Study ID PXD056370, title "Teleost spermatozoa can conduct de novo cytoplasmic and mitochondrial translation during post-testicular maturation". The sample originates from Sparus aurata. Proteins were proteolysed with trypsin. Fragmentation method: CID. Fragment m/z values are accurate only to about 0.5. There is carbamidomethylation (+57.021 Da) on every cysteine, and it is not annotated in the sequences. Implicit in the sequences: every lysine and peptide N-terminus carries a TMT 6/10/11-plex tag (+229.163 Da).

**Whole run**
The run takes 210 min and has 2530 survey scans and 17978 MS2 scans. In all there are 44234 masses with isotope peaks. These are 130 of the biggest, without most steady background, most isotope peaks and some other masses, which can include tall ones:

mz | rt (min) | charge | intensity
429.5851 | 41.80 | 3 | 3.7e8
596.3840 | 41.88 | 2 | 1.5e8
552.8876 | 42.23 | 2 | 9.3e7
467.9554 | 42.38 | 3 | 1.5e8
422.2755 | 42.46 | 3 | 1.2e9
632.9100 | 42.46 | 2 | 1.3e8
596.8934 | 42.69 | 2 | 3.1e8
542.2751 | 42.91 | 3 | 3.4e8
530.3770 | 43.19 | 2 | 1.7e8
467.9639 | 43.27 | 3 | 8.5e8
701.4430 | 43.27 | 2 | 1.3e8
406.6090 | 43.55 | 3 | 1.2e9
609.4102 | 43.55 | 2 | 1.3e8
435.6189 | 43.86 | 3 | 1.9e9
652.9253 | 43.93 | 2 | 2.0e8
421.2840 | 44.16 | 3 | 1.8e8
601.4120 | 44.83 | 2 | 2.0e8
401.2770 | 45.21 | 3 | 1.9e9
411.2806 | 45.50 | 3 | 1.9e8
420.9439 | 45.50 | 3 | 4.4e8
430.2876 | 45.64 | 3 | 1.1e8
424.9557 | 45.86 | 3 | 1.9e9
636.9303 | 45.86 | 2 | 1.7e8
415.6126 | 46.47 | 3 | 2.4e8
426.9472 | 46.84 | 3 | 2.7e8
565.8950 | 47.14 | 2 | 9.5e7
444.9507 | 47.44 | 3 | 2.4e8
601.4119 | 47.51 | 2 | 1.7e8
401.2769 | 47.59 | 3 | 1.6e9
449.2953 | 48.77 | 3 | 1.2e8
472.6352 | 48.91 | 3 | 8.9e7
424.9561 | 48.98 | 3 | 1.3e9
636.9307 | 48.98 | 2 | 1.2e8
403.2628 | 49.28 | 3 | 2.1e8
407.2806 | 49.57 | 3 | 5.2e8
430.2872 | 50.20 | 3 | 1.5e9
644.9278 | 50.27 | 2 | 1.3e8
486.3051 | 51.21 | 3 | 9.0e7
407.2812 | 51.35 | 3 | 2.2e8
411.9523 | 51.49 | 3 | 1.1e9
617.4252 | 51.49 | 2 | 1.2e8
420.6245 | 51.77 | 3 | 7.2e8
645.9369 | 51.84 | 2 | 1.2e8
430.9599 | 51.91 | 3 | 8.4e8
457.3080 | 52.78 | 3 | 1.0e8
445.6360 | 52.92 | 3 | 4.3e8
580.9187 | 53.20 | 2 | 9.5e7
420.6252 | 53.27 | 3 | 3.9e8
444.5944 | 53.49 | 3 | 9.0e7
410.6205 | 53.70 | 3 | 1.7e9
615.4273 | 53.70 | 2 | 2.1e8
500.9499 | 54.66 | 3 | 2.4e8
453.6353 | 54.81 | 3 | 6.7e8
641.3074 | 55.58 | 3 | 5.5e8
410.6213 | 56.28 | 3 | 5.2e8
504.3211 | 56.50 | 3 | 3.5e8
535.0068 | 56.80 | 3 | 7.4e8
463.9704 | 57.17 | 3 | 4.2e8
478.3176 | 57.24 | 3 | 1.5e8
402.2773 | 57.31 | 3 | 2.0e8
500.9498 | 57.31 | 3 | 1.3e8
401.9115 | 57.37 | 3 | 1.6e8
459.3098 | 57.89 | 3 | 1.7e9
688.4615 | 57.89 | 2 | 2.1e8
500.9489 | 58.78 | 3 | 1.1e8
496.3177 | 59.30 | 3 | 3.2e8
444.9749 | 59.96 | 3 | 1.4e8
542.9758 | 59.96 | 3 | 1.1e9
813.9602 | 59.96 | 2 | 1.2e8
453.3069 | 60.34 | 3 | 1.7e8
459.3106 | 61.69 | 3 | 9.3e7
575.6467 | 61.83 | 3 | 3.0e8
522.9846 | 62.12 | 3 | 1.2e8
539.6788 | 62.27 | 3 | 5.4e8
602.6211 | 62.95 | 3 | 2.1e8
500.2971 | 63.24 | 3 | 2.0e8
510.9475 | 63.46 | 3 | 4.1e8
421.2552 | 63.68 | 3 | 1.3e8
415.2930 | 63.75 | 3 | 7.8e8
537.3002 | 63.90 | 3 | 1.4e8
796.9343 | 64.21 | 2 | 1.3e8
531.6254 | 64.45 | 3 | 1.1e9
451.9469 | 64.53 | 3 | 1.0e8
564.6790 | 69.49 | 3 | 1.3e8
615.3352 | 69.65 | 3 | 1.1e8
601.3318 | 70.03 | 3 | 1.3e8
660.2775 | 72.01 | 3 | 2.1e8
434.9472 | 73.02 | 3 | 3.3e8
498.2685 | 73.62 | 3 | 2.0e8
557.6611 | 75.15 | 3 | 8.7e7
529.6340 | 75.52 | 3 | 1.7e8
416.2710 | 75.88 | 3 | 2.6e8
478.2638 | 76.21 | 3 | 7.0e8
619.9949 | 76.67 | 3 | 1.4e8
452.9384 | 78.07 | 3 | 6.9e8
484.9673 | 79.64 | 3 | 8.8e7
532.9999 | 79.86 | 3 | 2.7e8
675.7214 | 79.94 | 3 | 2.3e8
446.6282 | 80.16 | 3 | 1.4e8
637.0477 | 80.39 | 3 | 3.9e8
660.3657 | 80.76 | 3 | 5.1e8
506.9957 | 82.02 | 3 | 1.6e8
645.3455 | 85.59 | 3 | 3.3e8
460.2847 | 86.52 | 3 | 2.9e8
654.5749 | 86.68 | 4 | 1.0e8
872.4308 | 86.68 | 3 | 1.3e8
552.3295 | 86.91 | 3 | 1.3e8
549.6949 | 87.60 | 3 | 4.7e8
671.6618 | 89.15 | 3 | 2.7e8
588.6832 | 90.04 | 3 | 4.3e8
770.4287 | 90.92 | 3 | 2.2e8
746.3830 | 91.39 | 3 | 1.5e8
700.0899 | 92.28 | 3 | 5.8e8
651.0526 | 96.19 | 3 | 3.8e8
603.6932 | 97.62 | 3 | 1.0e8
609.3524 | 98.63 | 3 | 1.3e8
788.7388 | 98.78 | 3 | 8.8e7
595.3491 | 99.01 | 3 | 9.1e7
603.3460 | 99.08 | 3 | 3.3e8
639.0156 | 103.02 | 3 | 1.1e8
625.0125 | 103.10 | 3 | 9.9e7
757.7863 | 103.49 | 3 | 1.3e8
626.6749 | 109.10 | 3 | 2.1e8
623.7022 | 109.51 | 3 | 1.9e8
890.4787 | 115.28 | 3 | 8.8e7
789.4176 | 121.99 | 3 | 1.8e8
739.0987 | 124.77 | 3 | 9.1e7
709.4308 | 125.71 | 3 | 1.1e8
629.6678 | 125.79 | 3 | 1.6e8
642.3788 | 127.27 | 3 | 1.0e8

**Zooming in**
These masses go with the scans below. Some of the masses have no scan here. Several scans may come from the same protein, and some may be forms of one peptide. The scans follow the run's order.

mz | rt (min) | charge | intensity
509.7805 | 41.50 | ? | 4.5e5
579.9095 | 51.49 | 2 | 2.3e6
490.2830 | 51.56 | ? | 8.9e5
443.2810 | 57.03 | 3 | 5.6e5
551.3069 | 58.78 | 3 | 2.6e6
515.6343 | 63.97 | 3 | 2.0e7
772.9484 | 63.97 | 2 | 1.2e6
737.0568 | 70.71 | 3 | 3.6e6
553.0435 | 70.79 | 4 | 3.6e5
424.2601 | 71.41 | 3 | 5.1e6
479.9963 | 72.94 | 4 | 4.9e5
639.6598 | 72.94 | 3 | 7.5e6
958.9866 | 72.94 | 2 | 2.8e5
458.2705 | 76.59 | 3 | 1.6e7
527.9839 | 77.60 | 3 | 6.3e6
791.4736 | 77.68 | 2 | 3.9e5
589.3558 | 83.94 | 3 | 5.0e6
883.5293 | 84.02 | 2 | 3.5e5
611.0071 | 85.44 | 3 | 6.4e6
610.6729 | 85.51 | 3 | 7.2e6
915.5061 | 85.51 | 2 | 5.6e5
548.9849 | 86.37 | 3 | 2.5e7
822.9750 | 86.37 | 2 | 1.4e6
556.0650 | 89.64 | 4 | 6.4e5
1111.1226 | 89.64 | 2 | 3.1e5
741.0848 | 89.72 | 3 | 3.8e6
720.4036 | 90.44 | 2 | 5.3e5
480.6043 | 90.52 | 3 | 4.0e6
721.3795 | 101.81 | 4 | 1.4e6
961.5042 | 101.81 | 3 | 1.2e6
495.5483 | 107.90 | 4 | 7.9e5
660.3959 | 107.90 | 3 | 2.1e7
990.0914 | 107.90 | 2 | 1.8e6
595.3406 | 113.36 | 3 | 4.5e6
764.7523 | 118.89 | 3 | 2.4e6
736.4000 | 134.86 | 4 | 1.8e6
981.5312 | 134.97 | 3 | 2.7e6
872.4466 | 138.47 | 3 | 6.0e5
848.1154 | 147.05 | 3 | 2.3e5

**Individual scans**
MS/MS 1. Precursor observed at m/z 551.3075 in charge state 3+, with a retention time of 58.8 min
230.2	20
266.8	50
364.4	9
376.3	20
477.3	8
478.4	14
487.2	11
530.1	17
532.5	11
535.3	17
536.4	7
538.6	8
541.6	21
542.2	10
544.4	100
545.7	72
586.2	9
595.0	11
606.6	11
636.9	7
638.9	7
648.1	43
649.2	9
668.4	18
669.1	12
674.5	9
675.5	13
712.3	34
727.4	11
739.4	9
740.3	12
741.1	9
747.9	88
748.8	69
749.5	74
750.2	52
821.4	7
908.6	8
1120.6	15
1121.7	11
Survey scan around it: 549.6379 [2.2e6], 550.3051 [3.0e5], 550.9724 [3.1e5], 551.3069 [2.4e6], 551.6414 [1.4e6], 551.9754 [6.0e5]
Possible peptides:
#1 SFAASQSPDRK (confidence 99%)
Assignments: p-H2O+++ = 545.7; y2++ = 266.8; y1 = 376.3; y10++ = 668.4; b3 = 535.3; b9 = 1120.6; y9++ = 595.0; y2 = 532.5; b9 13C = 1121.7; b7 = 908.6; b3 13C = 536.4; b10++ = 638.9; b6 = 821.4

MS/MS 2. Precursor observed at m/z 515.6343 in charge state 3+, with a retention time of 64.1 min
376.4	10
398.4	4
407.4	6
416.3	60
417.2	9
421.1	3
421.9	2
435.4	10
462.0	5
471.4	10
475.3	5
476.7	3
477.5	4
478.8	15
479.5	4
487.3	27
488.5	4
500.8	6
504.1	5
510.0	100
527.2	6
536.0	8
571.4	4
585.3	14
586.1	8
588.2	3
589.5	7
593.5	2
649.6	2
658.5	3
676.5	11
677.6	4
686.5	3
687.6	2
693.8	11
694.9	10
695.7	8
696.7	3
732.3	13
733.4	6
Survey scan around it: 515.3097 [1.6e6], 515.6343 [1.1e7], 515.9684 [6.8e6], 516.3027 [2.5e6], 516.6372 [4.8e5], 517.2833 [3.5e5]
Possible peptides:
#1 QAGVFHSNVK (confidence 99%)
Assignments: p-H2O+++ = 510.0; b7++ = 478.8; b4 or b9++ = 585.3; b5 = 732.3; y4 = 676.5; y1 = 376.4; b6++ = 435.4; y3 = 589.5; b5 13C = 733.4; y2 = 475.3; y4 13C = 677.6; y4-H2O = 658.5

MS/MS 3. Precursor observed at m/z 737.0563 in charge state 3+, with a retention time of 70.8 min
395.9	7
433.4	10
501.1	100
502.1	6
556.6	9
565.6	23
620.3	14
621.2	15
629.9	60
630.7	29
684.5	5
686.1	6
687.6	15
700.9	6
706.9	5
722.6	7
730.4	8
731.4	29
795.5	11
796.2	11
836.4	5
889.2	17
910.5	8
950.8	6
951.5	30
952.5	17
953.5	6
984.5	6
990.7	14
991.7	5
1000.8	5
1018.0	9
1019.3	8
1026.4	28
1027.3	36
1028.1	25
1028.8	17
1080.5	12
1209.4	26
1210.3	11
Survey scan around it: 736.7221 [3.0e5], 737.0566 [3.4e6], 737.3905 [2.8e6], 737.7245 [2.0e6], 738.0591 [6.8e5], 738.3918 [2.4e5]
Possible peptides:
#1 CTESEDEEPIKGK (confidence 99%)
Assignments: y5++ = 501.1; y7++ = 629.9; b6 = 951.5; p-H2O+++ = 731.4; b8 = 1209.4; y6++ = 565.6; b6 13C = 952.5; b11++ = 889.2; y8++ = 687.6; b3 = 620.3; b7 = 1080.5; y10++ = 795.5; b8 13C = 1210.3; y2 = 433.4; y6-H2O++ = 556.6; y12++ = 910.5; y3++ = 395.9; b5 = 836.4; y5 = 1000.8

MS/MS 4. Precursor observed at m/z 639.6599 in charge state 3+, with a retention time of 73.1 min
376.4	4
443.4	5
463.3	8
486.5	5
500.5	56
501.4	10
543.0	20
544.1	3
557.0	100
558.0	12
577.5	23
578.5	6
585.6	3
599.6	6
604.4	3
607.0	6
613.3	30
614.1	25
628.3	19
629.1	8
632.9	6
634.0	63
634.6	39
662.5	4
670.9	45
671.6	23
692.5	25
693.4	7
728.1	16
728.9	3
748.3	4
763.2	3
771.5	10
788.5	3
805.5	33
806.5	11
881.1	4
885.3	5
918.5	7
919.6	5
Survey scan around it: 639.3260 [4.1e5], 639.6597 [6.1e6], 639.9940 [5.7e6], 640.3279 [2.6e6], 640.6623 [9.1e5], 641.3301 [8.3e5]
Possible peptides:
#1 CPTCHNILDNSK (confidence 99%)
Assignments: b7++ = 557.0; p-H2O+++ = 634.0; b6++ = 500.5; b9++ = 670.9; y5 = 805.5; b8++ = 613.3; y4 = 692.5; y3 = 577.5; b10++ = 728.1; y5 13C = 806.5; b11++ = 771.5; y2 = 463.3; y6 = 918.5; y4 13C = 693.4; y3 13C = 578.5; b5 = 885.3; b5++ = 443.4; y6 13C = 919.6; y1 = 376.4; b4 = 748.3; y8++ = 585.6; y5-NH3 = 788.5

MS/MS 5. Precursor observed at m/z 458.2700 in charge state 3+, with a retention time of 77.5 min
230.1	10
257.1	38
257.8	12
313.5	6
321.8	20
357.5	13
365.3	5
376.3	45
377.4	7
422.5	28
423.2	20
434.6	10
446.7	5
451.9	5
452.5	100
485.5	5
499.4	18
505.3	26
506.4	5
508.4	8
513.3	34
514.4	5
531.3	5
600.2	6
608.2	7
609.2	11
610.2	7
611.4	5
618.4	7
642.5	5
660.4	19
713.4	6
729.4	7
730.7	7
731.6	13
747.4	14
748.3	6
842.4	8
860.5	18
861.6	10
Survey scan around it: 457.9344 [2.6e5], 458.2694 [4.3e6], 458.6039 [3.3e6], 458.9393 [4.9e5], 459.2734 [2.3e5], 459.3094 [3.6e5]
Possible peptides:
#1 VAMESLHK (confidence 80%)
#2 anything else (confidence 20%)
Assignments: p-H2O+++ = 452.5; y1 = 376.3; y2++ = 257.1; y2 = 513.3; b4-H2O++ = 321.8; b4 = 660.4; b7++ = 499.4; b6 = 860.5; b5 = 747.4; y4++ = 357.5; b6 13C = 861.6; y1 13C = 377.4; b5-H2O = 729.4; b5 13C = 748.3; y4 = 713.4; y2 13C = 514.4; b5-H2O++ = 365.3; b3 = 531.3

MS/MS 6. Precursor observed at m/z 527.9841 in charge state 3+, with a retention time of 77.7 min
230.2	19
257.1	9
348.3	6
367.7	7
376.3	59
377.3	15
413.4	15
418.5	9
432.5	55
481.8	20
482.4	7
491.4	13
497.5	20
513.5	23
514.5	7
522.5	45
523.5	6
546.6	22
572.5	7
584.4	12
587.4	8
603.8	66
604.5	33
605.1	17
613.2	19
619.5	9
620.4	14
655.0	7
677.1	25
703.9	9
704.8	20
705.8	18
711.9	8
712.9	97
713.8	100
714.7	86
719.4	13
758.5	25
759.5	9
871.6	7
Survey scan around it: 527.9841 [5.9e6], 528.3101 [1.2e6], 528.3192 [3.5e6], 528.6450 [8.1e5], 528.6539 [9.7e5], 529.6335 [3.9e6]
Possible peptides:
#1 FKEVEDK (confidence 95%)
Assignments: b6++ or y6++ = 603.8; y1 = 376.3; b3++ = 432.5; b5++ = 546.6; b4++ = 481.8; y3 = 620.4; y2 = 491.4; y4 = 719.4; b2++ = 367.7

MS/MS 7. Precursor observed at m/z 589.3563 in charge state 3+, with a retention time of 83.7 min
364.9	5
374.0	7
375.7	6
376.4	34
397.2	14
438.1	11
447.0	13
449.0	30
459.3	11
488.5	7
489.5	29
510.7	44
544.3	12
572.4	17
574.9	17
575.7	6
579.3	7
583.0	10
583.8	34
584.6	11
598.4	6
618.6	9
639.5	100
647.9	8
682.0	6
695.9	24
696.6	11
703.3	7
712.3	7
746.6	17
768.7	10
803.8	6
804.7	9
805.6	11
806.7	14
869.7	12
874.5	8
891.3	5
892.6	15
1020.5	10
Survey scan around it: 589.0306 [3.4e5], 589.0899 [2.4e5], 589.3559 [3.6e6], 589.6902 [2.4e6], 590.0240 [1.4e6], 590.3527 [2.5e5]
Possible peptides:
#1 AHELLVQQEIK (confidence 99%)
Assignments: b9++ = 639.5; b7++ = 510.7; y1 = 376.4; p-H2O+++ = 583.8; y2 = 489.5; b10++ = 695.9; y4 = 746.6; b8++ = 574.9; b6 = 892.6; b5++ = 397.2; b6++ = 447.0; y7++ = 544.3; b7 = 1020.5; y3 = 618.6; y5 = 874.5; y4++ = 374.0

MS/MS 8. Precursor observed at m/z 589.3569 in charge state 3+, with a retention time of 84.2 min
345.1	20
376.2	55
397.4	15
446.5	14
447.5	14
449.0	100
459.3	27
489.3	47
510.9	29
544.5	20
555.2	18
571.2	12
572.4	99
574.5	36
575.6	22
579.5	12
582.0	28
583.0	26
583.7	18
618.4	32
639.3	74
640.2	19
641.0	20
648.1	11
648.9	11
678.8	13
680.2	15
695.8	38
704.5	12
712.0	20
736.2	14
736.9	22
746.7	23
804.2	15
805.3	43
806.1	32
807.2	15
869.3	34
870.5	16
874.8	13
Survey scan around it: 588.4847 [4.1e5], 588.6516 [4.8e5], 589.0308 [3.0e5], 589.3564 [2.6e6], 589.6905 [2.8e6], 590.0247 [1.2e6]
The same precursor as scan 7 and at about the same time. Shared peaks include scan 7's b5++, b7++, b9++, b10++, y1, y2 and y3.
Possible peptides:
#1 AHELLVQQEIK (confidence 99%)
Assignments: b9++ = 639.3; y1 = 376.2; y2 = 489.3; b10++ = 695.8; y3 = 618.4; b7++ = 510.9; b5++ = 397.4

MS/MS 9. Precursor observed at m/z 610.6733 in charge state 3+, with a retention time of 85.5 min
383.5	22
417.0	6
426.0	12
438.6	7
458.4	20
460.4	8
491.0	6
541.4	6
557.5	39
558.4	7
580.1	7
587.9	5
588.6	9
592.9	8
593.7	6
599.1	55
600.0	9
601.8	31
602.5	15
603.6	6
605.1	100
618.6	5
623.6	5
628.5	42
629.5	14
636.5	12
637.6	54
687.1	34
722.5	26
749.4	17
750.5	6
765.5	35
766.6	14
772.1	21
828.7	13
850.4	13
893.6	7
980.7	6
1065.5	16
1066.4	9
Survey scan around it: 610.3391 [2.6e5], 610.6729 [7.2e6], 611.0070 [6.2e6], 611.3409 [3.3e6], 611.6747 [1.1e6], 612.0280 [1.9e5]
Possible peptides:
#1 MSSTLTSQHAVAVLR (confidence 99%)
Assignments: p-H2O+++ = 605.1; b10++ = 637.6; y6 = 628.5; y5 = 557.5; y7 = 765.5; b11++ = 687.1; b9++ = 601.8; b12++ = 722.5; y7++ = 383.5; b13++ = 772.1; y4 = 458.4; b5 = 749.4; b8 = 1065.5; y6 13C = 629.5; y7 13C = 766.6; b14++ = 828.7; b6 = 850.4; b4 = 636.5; b6++ = 426.0; b8 13C = 1066.4; b7-H2O++ = 460.4; b9-H2O++ = 592.9; y5 13C = 558.4; y8 = 893.6; y10++ = 541.4; b5 13C = 750.5; y9 = 980.7

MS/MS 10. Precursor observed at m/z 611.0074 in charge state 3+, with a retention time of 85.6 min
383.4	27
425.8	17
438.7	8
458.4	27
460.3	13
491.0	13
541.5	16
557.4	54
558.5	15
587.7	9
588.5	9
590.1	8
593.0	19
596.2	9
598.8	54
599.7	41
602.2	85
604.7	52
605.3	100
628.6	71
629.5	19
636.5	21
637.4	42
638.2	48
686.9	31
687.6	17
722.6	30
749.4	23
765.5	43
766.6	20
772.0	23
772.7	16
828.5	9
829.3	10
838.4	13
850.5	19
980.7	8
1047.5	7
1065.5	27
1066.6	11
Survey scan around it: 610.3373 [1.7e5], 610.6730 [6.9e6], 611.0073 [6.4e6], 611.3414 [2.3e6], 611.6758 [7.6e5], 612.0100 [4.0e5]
Possible peptides:
#1 MSSTLTSQHAVAVLR isolated at M+1 (confidence 99%)
Assignments: b9++ = 602.2; y6 = 628.6; y5 = 557.4; p-H2O+++ = 604.7; y7 = 765.5; b10++ = 637.4; b11++ = 686.9; b12++ = 722.6; b8 = 1065.5; y7++ = 383.4; y4 = 458.4; b5 = 749.4; b13++ = 772.0; b4 = 636.5; y7 13C = 766.6; y6 13C = 629.5; b6 = 850.5; b9-H2O++ = 593.0; y10++ = 541.5; y5 13C = 558.5; y9++ or y14+++ = 491.0; b7-H2O++ = 460.3; b8 13C = 1066.6; b14++ = 828.5; y9 = 980.7; b8-H2O = 1047.5

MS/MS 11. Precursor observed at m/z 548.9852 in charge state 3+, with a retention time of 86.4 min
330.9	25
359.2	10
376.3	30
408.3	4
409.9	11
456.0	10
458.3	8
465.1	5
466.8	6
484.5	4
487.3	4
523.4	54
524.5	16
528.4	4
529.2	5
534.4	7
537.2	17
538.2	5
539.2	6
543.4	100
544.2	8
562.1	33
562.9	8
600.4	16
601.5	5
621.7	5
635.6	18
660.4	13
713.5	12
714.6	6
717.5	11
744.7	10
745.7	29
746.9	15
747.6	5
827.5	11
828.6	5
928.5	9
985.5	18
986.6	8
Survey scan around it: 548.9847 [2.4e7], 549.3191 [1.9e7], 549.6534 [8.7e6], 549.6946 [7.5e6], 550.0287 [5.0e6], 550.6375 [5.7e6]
Possible peptides:
#1 EGALLNTGHFK (confidence 99%)
Assignments: p-H2O+++ = 543.4; y2 = 523.4; b9++ = 562.1; y1 = 376.3; y3++ = 330.9; b8 = 985.5; b10++ = 635.6; b4 = 600.4; y2 13C = 524.5; y3 = 660.4; b5 = 713.5; y4 = 717.5; y5++ = 409.9; b6 = 827.5; b1 = 359.2; b7-H2O++ = 456.0; b7 = 928.5; y6-NH3++ or y6-H2O++ = 458.3; b8 13C = 986.6; y6++ = 466.8; b5 13C = 714.6; b4 13C = 601.5; b6 13C = 828.6; b8-H2O++ = 484.5; b3 = 487.3

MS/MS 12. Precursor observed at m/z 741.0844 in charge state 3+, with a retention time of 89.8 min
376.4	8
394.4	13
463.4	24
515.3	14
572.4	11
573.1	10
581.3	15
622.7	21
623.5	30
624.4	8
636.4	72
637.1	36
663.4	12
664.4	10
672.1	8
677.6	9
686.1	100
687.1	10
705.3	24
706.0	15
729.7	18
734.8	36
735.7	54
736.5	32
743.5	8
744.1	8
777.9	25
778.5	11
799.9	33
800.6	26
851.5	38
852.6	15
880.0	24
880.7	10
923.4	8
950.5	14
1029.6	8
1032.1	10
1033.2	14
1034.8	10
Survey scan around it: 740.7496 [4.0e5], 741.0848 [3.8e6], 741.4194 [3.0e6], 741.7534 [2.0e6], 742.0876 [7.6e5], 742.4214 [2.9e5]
Possible peptides:
#1 KAELENQVDLCSK (confidence 99%)
Assignments: b8++ = 686.1; b7++ = 636.4; y5 = 851.5; b10++ = 799.9; y4 = 736.5; y3 = 623.5; y2 = 463.4; b11++ = 880.0; y5 13C = 852.6; y6 = 950.5; b5++ = 515.3; b3++ = 394.4; b6++ = 572.4; b12++ = 923.4; y1 = 376.4; b9++ = 743.5; y3 13C = 624.4; b5 = 1029.6

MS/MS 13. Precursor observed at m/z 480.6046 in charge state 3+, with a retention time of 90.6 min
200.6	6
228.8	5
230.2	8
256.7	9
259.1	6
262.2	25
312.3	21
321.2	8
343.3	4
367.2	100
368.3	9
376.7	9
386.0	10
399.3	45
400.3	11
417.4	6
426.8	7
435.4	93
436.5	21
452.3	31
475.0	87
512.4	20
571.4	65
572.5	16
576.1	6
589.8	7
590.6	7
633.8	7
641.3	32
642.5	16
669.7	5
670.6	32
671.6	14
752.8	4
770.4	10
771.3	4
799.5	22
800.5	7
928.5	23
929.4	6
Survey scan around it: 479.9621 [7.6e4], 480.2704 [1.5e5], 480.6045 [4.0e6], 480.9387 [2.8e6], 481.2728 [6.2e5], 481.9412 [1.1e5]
Possible peptides:
#1 LIDVEELHSR (confidence 99%)
Assignments: y7++ = 435.4; p-H2O+++ = 475.0; b3 = 571.4; y3 = 399.3; b4 = 670.6; y5 = 641.3; y2 = 262.2; b6 = 928.5; b5 = 799.5; y5-H2O++ = 312.3; y4 = 512.4; b3 13C = 572.5; y5 13C = 642.5; b4 13C = 671.6; y6 = 770.4; y6++ = 386.0; y6-H2O++ = 376.7; y4++ = 256.7; y5++ = 321.2; b5 13C = 800.5; b9++ = 633.8; b8++ = 589.8; b6 13C = 929.4; y6 13C = 771.3; b1 = 343.3

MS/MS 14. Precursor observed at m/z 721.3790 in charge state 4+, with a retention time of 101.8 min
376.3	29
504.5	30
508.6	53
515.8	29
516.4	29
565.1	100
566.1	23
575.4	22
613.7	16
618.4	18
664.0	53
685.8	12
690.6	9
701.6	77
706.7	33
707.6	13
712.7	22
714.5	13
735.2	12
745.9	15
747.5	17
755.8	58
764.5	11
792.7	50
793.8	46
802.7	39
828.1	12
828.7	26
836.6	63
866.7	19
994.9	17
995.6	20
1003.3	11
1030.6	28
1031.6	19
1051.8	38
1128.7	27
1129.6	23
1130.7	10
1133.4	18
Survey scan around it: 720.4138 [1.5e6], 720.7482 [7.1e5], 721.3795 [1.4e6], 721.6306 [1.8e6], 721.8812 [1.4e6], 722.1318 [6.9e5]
Possible peptides:
#1 AEADREYQQGLIQQELYNQK (confidence 90%)
Assignments: b12++ = 802.7; b16++ = 1051.8; y2 = 504.5; y1 = 376.3; b13++ = 866.7; b17++ = 1133.4; y3 = 618.4; b15++ = 994.9; b11++ = 745.9; y4-NH3 = 764.5

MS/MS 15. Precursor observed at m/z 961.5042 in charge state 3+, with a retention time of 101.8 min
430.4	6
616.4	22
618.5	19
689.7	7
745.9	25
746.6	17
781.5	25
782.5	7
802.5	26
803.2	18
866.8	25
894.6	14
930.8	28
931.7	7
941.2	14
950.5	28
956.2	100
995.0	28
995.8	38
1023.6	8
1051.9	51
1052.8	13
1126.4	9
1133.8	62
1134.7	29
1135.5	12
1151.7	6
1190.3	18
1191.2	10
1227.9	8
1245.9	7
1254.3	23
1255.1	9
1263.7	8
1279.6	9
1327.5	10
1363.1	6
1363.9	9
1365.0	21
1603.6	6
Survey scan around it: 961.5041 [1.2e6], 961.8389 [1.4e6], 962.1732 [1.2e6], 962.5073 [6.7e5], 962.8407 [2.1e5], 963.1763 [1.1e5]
Same neutral mass as scan 14, in a different charge state and at about the same time. Shared peaks include scan 14's b11++, b12++, b13++, b15++, b16++ and y3.
Possible peptides:
#1 AEADREYQQGLIQQELYNQK (confidence 99%)
Assignments: b16++ = 1051.9; b15++ = 995.0; b14++ = 930.8; b12++ = 802.5; b13++ = 866.8; b11++ = 745.9; y4 = 781.5; b19++ = 1254.3; b4 = 616.4; y3 = 618.5; b18++ = 1190.3; y5 = 894.6; y8 = 1279.6; y6 = 1023.6; y4 13C = 782.5; b10++ = 689.7; y7 = 1151.7; b2 = 430.4

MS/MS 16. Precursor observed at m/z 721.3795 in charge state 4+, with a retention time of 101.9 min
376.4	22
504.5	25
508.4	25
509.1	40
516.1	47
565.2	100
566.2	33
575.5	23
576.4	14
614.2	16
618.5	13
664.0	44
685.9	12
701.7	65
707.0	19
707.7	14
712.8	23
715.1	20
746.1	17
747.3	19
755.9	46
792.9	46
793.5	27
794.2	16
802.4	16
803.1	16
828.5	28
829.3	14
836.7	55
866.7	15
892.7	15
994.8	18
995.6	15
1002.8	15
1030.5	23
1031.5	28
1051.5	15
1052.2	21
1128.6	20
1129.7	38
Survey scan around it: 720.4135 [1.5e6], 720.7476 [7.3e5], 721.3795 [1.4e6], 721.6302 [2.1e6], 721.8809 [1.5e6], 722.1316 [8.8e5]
The same neutral mass as scan 15, in a different charge state and at about the same time. The peaks in common include that scan's b11++, b12++, b13++, b16++ and y3.
Possible peptides:
#1 AEADREYQQGLIQQELYNQK (confidence 90%)
Assignments: b12-H2O++ = 793.5; y2 = 504.5; y1 = 376.4; b11++ = 746.1; b12++ = 802.4; b13++ = 866.7; b16++ = 1051.5; y3 = 618.5

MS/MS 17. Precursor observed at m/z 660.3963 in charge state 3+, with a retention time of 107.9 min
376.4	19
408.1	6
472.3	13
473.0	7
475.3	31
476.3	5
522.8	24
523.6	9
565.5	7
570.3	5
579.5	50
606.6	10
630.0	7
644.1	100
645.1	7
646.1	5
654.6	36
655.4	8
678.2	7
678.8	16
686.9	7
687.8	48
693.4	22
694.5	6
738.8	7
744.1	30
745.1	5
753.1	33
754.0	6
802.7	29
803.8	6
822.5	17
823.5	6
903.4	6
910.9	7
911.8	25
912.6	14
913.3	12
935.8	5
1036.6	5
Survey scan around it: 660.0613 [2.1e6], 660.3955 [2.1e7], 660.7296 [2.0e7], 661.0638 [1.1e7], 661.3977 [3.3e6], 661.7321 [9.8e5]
Possible peptides:
#1 KVQETLESMVK (confidence 99%)
Assignments: b7++ = 644.1; b6++ = 579.5; b8++ = 687.8; p-H2O+++ = 654.6; b9++ = 753.1; y2 = 475.3; b9-H2O++ = 744.1; b10++ = 802.7; b5++ = 522.8; y4 = 693.4; y1 = 376.4; y5 = 822.5; b8-H2O++ or b8-NH3++ = 678.8; b4++ = 472.3; y3 = 606.6; y4 13C = 694.5; y5 13C = 823.5; y2 13C = 476.3; y6 = 935.8; y7 = 1036.6

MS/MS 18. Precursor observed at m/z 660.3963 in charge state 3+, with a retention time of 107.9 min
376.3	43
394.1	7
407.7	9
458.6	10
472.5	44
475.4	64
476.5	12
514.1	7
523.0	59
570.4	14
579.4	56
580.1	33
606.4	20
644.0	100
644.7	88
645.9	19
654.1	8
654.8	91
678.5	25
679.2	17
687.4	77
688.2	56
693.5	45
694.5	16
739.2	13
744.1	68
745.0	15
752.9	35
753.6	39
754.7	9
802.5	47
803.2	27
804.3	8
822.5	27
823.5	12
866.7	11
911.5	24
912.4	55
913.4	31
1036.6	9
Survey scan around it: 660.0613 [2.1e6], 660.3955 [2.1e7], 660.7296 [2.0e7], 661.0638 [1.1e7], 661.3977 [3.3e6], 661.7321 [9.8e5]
The same precursor as scan 17 and at about the same time. The peaks in common include scan 17's b9++, b10++, y1, y2, y3, y4, y5 and y7.
Possible peptides:
#1 KVQETLESMVK (confidence 99%)
Assignments: b7++ = 644.0; p-H2O+++ = 654.8; b8++ = 687.4; b9-H2O++ = 744.1; y2 = 475.4; b5++ = 523.0; b6++ = 579.4; b10++ = 802.5; y4 = 693.5; b4++ = 472.5; y1 = 376.3; b9++ = 752.9; y5 = 822.5; b8-H2O++ = 678.5; y3 = 606.4; y4 13C = 694.5; b6-H2O++ = 570.4; y2 13C = 476.5; y5 13C = 823.5; y7 = 1036.6; b3++ = 407.7; b5-H2O++ = 514.1

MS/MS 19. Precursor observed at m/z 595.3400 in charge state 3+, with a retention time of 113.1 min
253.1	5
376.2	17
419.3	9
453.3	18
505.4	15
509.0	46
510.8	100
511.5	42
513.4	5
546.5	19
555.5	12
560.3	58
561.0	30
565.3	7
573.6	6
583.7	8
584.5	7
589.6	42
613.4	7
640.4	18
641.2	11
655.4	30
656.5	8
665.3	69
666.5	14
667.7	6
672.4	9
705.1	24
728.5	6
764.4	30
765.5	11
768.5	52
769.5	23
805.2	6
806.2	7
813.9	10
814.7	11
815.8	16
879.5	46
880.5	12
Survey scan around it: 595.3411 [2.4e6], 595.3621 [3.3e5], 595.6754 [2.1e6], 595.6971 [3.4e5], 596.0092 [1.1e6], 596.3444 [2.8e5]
Possible peptides:
#1 VLAAALHDVCEK (confidence 99%)
Assignments: b8++ = 510.8; y3 = 665.3; b9++ = 560.3; b6 = 768.5; y5 = 879.5; y6++ = 509.0; p-H2O+++ = 589.6; b5 = 655.4; y4 = 764.4; b11++ = 705.1; b6 13C = 769.5; b7++ = 453.3; b10++ = 640.4; y1 = 376.2; y3 13C = 666.5; y5 13C = 880.5; y4 13C = 765.5; b5 13C = 656.5; y7++ = 565.3; y11++ = 728.5; y2++ = 253.1; b3 = 513.4

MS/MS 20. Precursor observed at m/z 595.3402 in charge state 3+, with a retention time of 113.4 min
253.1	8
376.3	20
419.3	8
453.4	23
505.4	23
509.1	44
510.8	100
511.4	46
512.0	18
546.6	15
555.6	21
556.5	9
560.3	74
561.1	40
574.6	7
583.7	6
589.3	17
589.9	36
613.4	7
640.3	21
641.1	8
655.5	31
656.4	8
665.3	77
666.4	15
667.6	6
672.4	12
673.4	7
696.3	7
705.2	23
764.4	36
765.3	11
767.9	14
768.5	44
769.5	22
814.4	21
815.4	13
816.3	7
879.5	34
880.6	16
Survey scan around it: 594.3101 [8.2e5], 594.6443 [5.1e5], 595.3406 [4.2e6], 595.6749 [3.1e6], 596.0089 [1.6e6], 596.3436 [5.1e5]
Same precursor as scan 19 and at about the same time. Shared peaks include scan 19's b10++, b11++, y1, y2++, y3, y4, y5 and y6++.
Possible peptides:
#1 VLAAALHDVCEK (confidence 99%)
Assignments: b8++ = 510.8; y3 = 665.3; b9++ = 560.3; b6 = 768.5; y6++ = 509.1; y4 = 764.4; y5 = 879.5; b5 = 655.5; b7++ = 453.4; b11++ = 705.2; y2 = 505.4; b6 13C = 769.5; b10++ = 640.3; y1 = 376.3; y5 13C = 880.6; y3 13C = 666.4; y4 13C = 765.3; b5 13C = 656.4; y2++ = 253.1

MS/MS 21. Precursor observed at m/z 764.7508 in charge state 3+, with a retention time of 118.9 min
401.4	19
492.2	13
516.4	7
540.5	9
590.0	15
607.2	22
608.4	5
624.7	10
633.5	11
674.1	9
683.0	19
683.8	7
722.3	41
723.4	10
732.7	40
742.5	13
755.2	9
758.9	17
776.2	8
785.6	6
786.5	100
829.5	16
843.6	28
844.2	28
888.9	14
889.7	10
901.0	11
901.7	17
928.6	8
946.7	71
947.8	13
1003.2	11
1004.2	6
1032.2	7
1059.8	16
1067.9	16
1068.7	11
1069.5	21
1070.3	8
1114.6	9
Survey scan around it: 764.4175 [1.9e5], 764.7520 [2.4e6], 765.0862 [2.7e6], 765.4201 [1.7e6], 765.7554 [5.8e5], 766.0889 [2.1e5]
Possible peptides:
#1 FDDDKVSVVSPEDILR (confidence 99%)
Assignments: b13++ = 946.7; b4 = 722.3; b9++ = 732.7; y13++ = 843.6; b3 = 607.2; y3 = 401.4; b8++ = 683.0; p-H2O+++ = 758.9; y7 = 829.5; b15++ = 1059.8; b6++ = 590.0; b12++ = 888.9; b2 = 492.2; y6 = 742.5; y14++ = 901.0; b14++ = 1003.2; b7++ or y15-H2O+++ = 633.5; b4 13C = 723.4; b5++ = 540.5; y10 = 1114.6; b8-H2O++ = 674.1; b10++ = 776.2; y8 = 928.6; y4 = 516.4; b3 13C = 608.4

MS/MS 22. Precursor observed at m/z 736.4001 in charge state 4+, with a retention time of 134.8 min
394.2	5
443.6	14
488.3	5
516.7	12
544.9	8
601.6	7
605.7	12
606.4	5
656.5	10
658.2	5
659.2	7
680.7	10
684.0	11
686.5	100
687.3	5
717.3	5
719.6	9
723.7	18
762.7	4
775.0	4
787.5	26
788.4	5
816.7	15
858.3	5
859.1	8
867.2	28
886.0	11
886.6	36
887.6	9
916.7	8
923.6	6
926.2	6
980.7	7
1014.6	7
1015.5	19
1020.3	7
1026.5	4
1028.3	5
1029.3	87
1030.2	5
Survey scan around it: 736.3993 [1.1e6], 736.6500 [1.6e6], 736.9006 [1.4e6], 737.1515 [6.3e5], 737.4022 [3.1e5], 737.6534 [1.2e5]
Possible peptides:
#1 ETVVEVPNITWEDIGGLDDVKR (confidence 99%)
Assignments: y16+++ = 686.5; y16++ = 1029.3; b6 = 886.6; y13++ = 867.2; b5 = 787.5; y11++ = 723.7; y12++ = 816.7; y7++ = 516.7; b10++ = 656.5; b6 13C = 887.6; y17+++ = 719.6; y15++ = 980.7; y7-NH3 = 1014.6; y14++ = 923.6; b4 = 658.2; b5 13C = 788.4

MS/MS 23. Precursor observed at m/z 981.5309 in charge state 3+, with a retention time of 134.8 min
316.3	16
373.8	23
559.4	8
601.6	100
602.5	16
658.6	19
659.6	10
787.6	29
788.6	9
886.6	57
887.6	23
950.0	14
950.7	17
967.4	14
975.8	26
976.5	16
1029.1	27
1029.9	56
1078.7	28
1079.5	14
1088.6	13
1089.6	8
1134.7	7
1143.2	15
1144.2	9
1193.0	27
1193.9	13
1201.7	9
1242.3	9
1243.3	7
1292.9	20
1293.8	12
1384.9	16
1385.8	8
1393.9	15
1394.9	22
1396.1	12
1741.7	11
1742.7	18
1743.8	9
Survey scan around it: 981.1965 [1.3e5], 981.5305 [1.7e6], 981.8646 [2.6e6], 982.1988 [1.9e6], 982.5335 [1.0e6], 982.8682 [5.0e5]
Same neutral mass as scan 22, at another charge and at about the same time. Shared peaks include that scan's b4, b5, b6 and y16++.
Possible peptides:
#1 ETVVEVPNITWEDIGGLDDVKR (confidence 99%)
Assignments: y9++ = 601.6; b6 = 886.6; b5 = 787.6; y17++ = 1078.7; y19++ = 1193.0; y16++ = 1029.1; p-H2O+++ = 975.8; b6 13C = 887.6; y4++ = 373.8; y21++ = 1292.9; b4 = 658.6; y3++ = 316.3; b21++ = 1384.9; y18++ = 1143.2; y8 = 1088.6; b4 13C = 659.6; b5 13C = 788.6; y9 = 1201.7; y20++ = 1242.3; b3 = 559.4; y8 13C = 1089.6

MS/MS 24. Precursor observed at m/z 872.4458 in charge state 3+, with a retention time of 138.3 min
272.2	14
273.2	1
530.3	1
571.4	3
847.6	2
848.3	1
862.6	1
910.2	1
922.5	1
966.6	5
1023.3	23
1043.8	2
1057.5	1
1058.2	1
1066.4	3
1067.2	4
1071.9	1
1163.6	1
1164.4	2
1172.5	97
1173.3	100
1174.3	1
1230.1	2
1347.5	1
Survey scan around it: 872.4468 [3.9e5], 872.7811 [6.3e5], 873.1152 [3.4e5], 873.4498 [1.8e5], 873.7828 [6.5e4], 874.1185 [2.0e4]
Possible peptides:
#1 LQNLAIDSMSDYTHLISPDPR (confidence 90%)
Assignments: b19++ = 1172.5; b16++ = 1023.3; y2 = 272.2; b15++ = 966.6; y5 = 571.4

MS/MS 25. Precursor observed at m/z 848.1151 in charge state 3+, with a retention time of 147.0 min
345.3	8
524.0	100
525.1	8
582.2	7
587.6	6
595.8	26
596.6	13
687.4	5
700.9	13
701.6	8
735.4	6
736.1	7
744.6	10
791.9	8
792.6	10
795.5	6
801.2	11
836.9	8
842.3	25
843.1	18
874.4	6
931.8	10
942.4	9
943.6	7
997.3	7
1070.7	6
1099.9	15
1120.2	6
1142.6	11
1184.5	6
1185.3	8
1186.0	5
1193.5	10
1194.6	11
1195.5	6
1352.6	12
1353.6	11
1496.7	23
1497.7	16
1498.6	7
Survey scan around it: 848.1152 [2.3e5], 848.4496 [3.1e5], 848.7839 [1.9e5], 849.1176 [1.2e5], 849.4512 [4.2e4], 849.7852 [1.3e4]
Possible peptides:
#1 DKQTDGSPLSLFNMFVER (confidence 99%)
Assignments: b5++ = 524.0; b7++ = 595.8; p-H2O+++ = 842.3; y13 = 1496.7; y13 13C = 1497.7; y17++ = 1099.9; b9++ = 700.9; y11 = 1352.6; b11++ = 801.2; y11 13C = 1353.6; y9 = 1142.6; b13++ or b4 = 931.8; b10++ = 744.6; y7 = 942.4; b11-H2O++ = 791.9; b1 = 345.3; b14++ = 997.3; b10-H2O++ = 735.4; b15++ = 1070.7; y6 = 795.5; b16++ = 1120.2; b12++ = 874.4; b17++ = 1184.5

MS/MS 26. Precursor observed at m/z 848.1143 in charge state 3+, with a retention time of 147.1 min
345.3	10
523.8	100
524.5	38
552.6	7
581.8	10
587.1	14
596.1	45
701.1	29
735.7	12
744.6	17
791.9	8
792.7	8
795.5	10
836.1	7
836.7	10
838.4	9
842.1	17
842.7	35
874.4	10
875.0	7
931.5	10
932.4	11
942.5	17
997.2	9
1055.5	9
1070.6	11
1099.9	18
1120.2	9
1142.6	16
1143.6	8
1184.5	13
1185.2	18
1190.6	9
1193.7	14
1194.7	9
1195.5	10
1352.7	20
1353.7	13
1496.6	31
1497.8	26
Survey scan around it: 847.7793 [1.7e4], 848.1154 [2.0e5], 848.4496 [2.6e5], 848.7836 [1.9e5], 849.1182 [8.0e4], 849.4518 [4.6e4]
Same precursor as scan 25 and at about the same time. Shared peaks include that scan's b16++, b17++, y6, y7, y9, y11, y13 and y17++.
Possible peptides:
#1 DKQTDGSPLSLFNMFVER (confidence 99%)
Assignments: b5++ = 523.8; b7++ = 596.1; y13 = 1496.6; b9++ = 701.1; y13 13C = 1497.8; y11 = 1352.7; y17++ = 1099.9; y7 = 942.5; p-H2O+++ = 842.1; b10++ = 744.6; y9 = 1142.6; y11 13C = 1353.7; b17++ = 1184.5; b15++ = 1070.6; b12++ = 874.4; b4 or b13++ = 931.5; y6 = 795.5; b1 = 345.3; b7 = 1190.6; b14++ = 997.2; b16++ = 1120.2; y8 = 1055.5; b11-H2O++ = 791.9; y9 13C = 1143.6; b6++ = 552.6

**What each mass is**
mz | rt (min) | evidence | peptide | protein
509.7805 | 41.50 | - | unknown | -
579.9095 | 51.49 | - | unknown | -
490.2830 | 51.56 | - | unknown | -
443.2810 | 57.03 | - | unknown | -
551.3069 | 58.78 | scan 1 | SFAASQSPDRK | DNAH7
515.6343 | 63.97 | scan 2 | QAGVFHSNVK | NT5C3B
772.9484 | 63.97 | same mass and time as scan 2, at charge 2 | QAGVFHSNVK | NT5C3B
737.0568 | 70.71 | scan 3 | CTESEDEEPIKGK | USP14
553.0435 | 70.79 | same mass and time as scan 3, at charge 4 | CTESEDEEPIKGK | USP14
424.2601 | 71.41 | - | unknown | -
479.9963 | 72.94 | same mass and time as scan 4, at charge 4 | CPTCHNILDNSK | NT5C3B
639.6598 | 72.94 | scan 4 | CPTCHNILDNSK | NT5C3B
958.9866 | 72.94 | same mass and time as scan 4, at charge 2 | CPTCHNILDNSK | NT5C3B
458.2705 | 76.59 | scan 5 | VAMESLHK (uncertain) | DNAH7, if the peptide is right
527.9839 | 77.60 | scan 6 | FKEVEDK | USP14
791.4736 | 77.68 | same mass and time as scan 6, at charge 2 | FKEVEDK | USP14
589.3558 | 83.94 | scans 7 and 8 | AHELLVQQEIK | NT5C3B
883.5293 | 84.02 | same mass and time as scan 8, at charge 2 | AHELLVQQEIK | NT5C3B
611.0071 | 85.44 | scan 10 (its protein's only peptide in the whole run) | MSSTLTSQHAVAVLR isolated at M+1 | RSPH4A (rests on one peptide)
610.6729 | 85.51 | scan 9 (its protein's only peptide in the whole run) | MSSTLTSQHAVAVLR | RSPH4A (rests on one peptide)
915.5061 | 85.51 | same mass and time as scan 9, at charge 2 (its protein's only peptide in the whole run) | MSSTLTSQHAVAVLR | RSPH4A (rests on one peptide)
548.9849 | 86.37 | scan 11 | EGALLNTGHFK | NT5C3B
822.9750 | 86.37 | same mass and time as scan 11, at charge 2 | EGALLNTGHFK | NT5C3B
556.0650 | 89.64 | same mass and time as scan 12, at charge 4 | KAELENQVDLCSK | DNAH7
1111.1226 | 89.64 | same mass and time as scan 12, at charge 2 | KAELENQVDLCSK | DNAH7
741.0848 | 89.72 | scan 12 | KAELENQVDLCSK | DNAH7
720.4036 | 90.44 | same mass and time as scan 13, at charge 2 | LIDVEELHSR | DNAH7
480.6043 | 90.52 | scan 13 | LIDVEELHSR | DNAH7
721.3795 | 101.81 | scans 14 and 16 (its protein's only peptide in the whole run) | AEADREYQQGLIQQELYNQK | Cilia- and flagella-associated protein 53 (A0A671VIC8) (rests on one peptide)
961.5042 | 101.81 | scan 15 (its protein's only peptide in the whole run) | AEADREYQQGLIQQELYNQK | Cilia- and flagella-associated protein 53 (A0A671VIC8) (rests on one peptide)
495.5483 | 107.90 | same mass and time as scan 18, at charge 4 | KVQETLESMVK | NT5C3B
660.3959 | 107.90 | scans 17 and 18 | KVQETLESMVK | NT5C3B
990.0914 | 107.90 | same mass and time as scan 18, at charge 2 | KVQETLESMVK | NT5C3B
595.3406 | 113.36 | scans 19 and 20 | VLAAALHDVCEK | DNAH7
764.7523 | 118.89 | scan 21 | FDDDKVSVVSPEDILR | USP14
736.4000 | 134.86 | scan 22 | ETVVEVPNITWEDIGGLDDVKR | VCP
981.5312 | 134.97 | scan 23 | ETVVEVPNITWEDIGGLDDVKR | VCP
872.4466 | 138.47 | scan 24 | LQNLAIDSMSDYTHLISPDPR | DNAH7
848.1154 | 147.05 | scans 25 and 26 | DKQTDGSPLSLFNMFVER | DNAH7

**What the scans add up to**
- Scans 1, 12, 13, 19, 20, 24, 25 and 26: 6 peptides of Dynein axonemal heavy chain 7 (DNAH7, A0A671W003). These scans cover residues 179-188, 257-277, 1505-1516, 1561-1571, 2330-2347 and 2742-2754 of its 3904 residues. Scan 5 may belong here too.
- Scans 2, 4, 7, 8, 11, 17 and 18: 5 peptides of 5'-nucleotidase (NT5C3B, A0A671XPD1). These scans cover residues 24-34, 60-71, 113-123, 173-182 and 211-221 of its 296 residues.
- Scans 3, 6 and 21: 3 peptides of Ubiquitin carboxyl-terminal hydrolase (USP14, A0A671Y160). These scans cover residues 256-268, 373-379 and 449-464 of its 491 residues.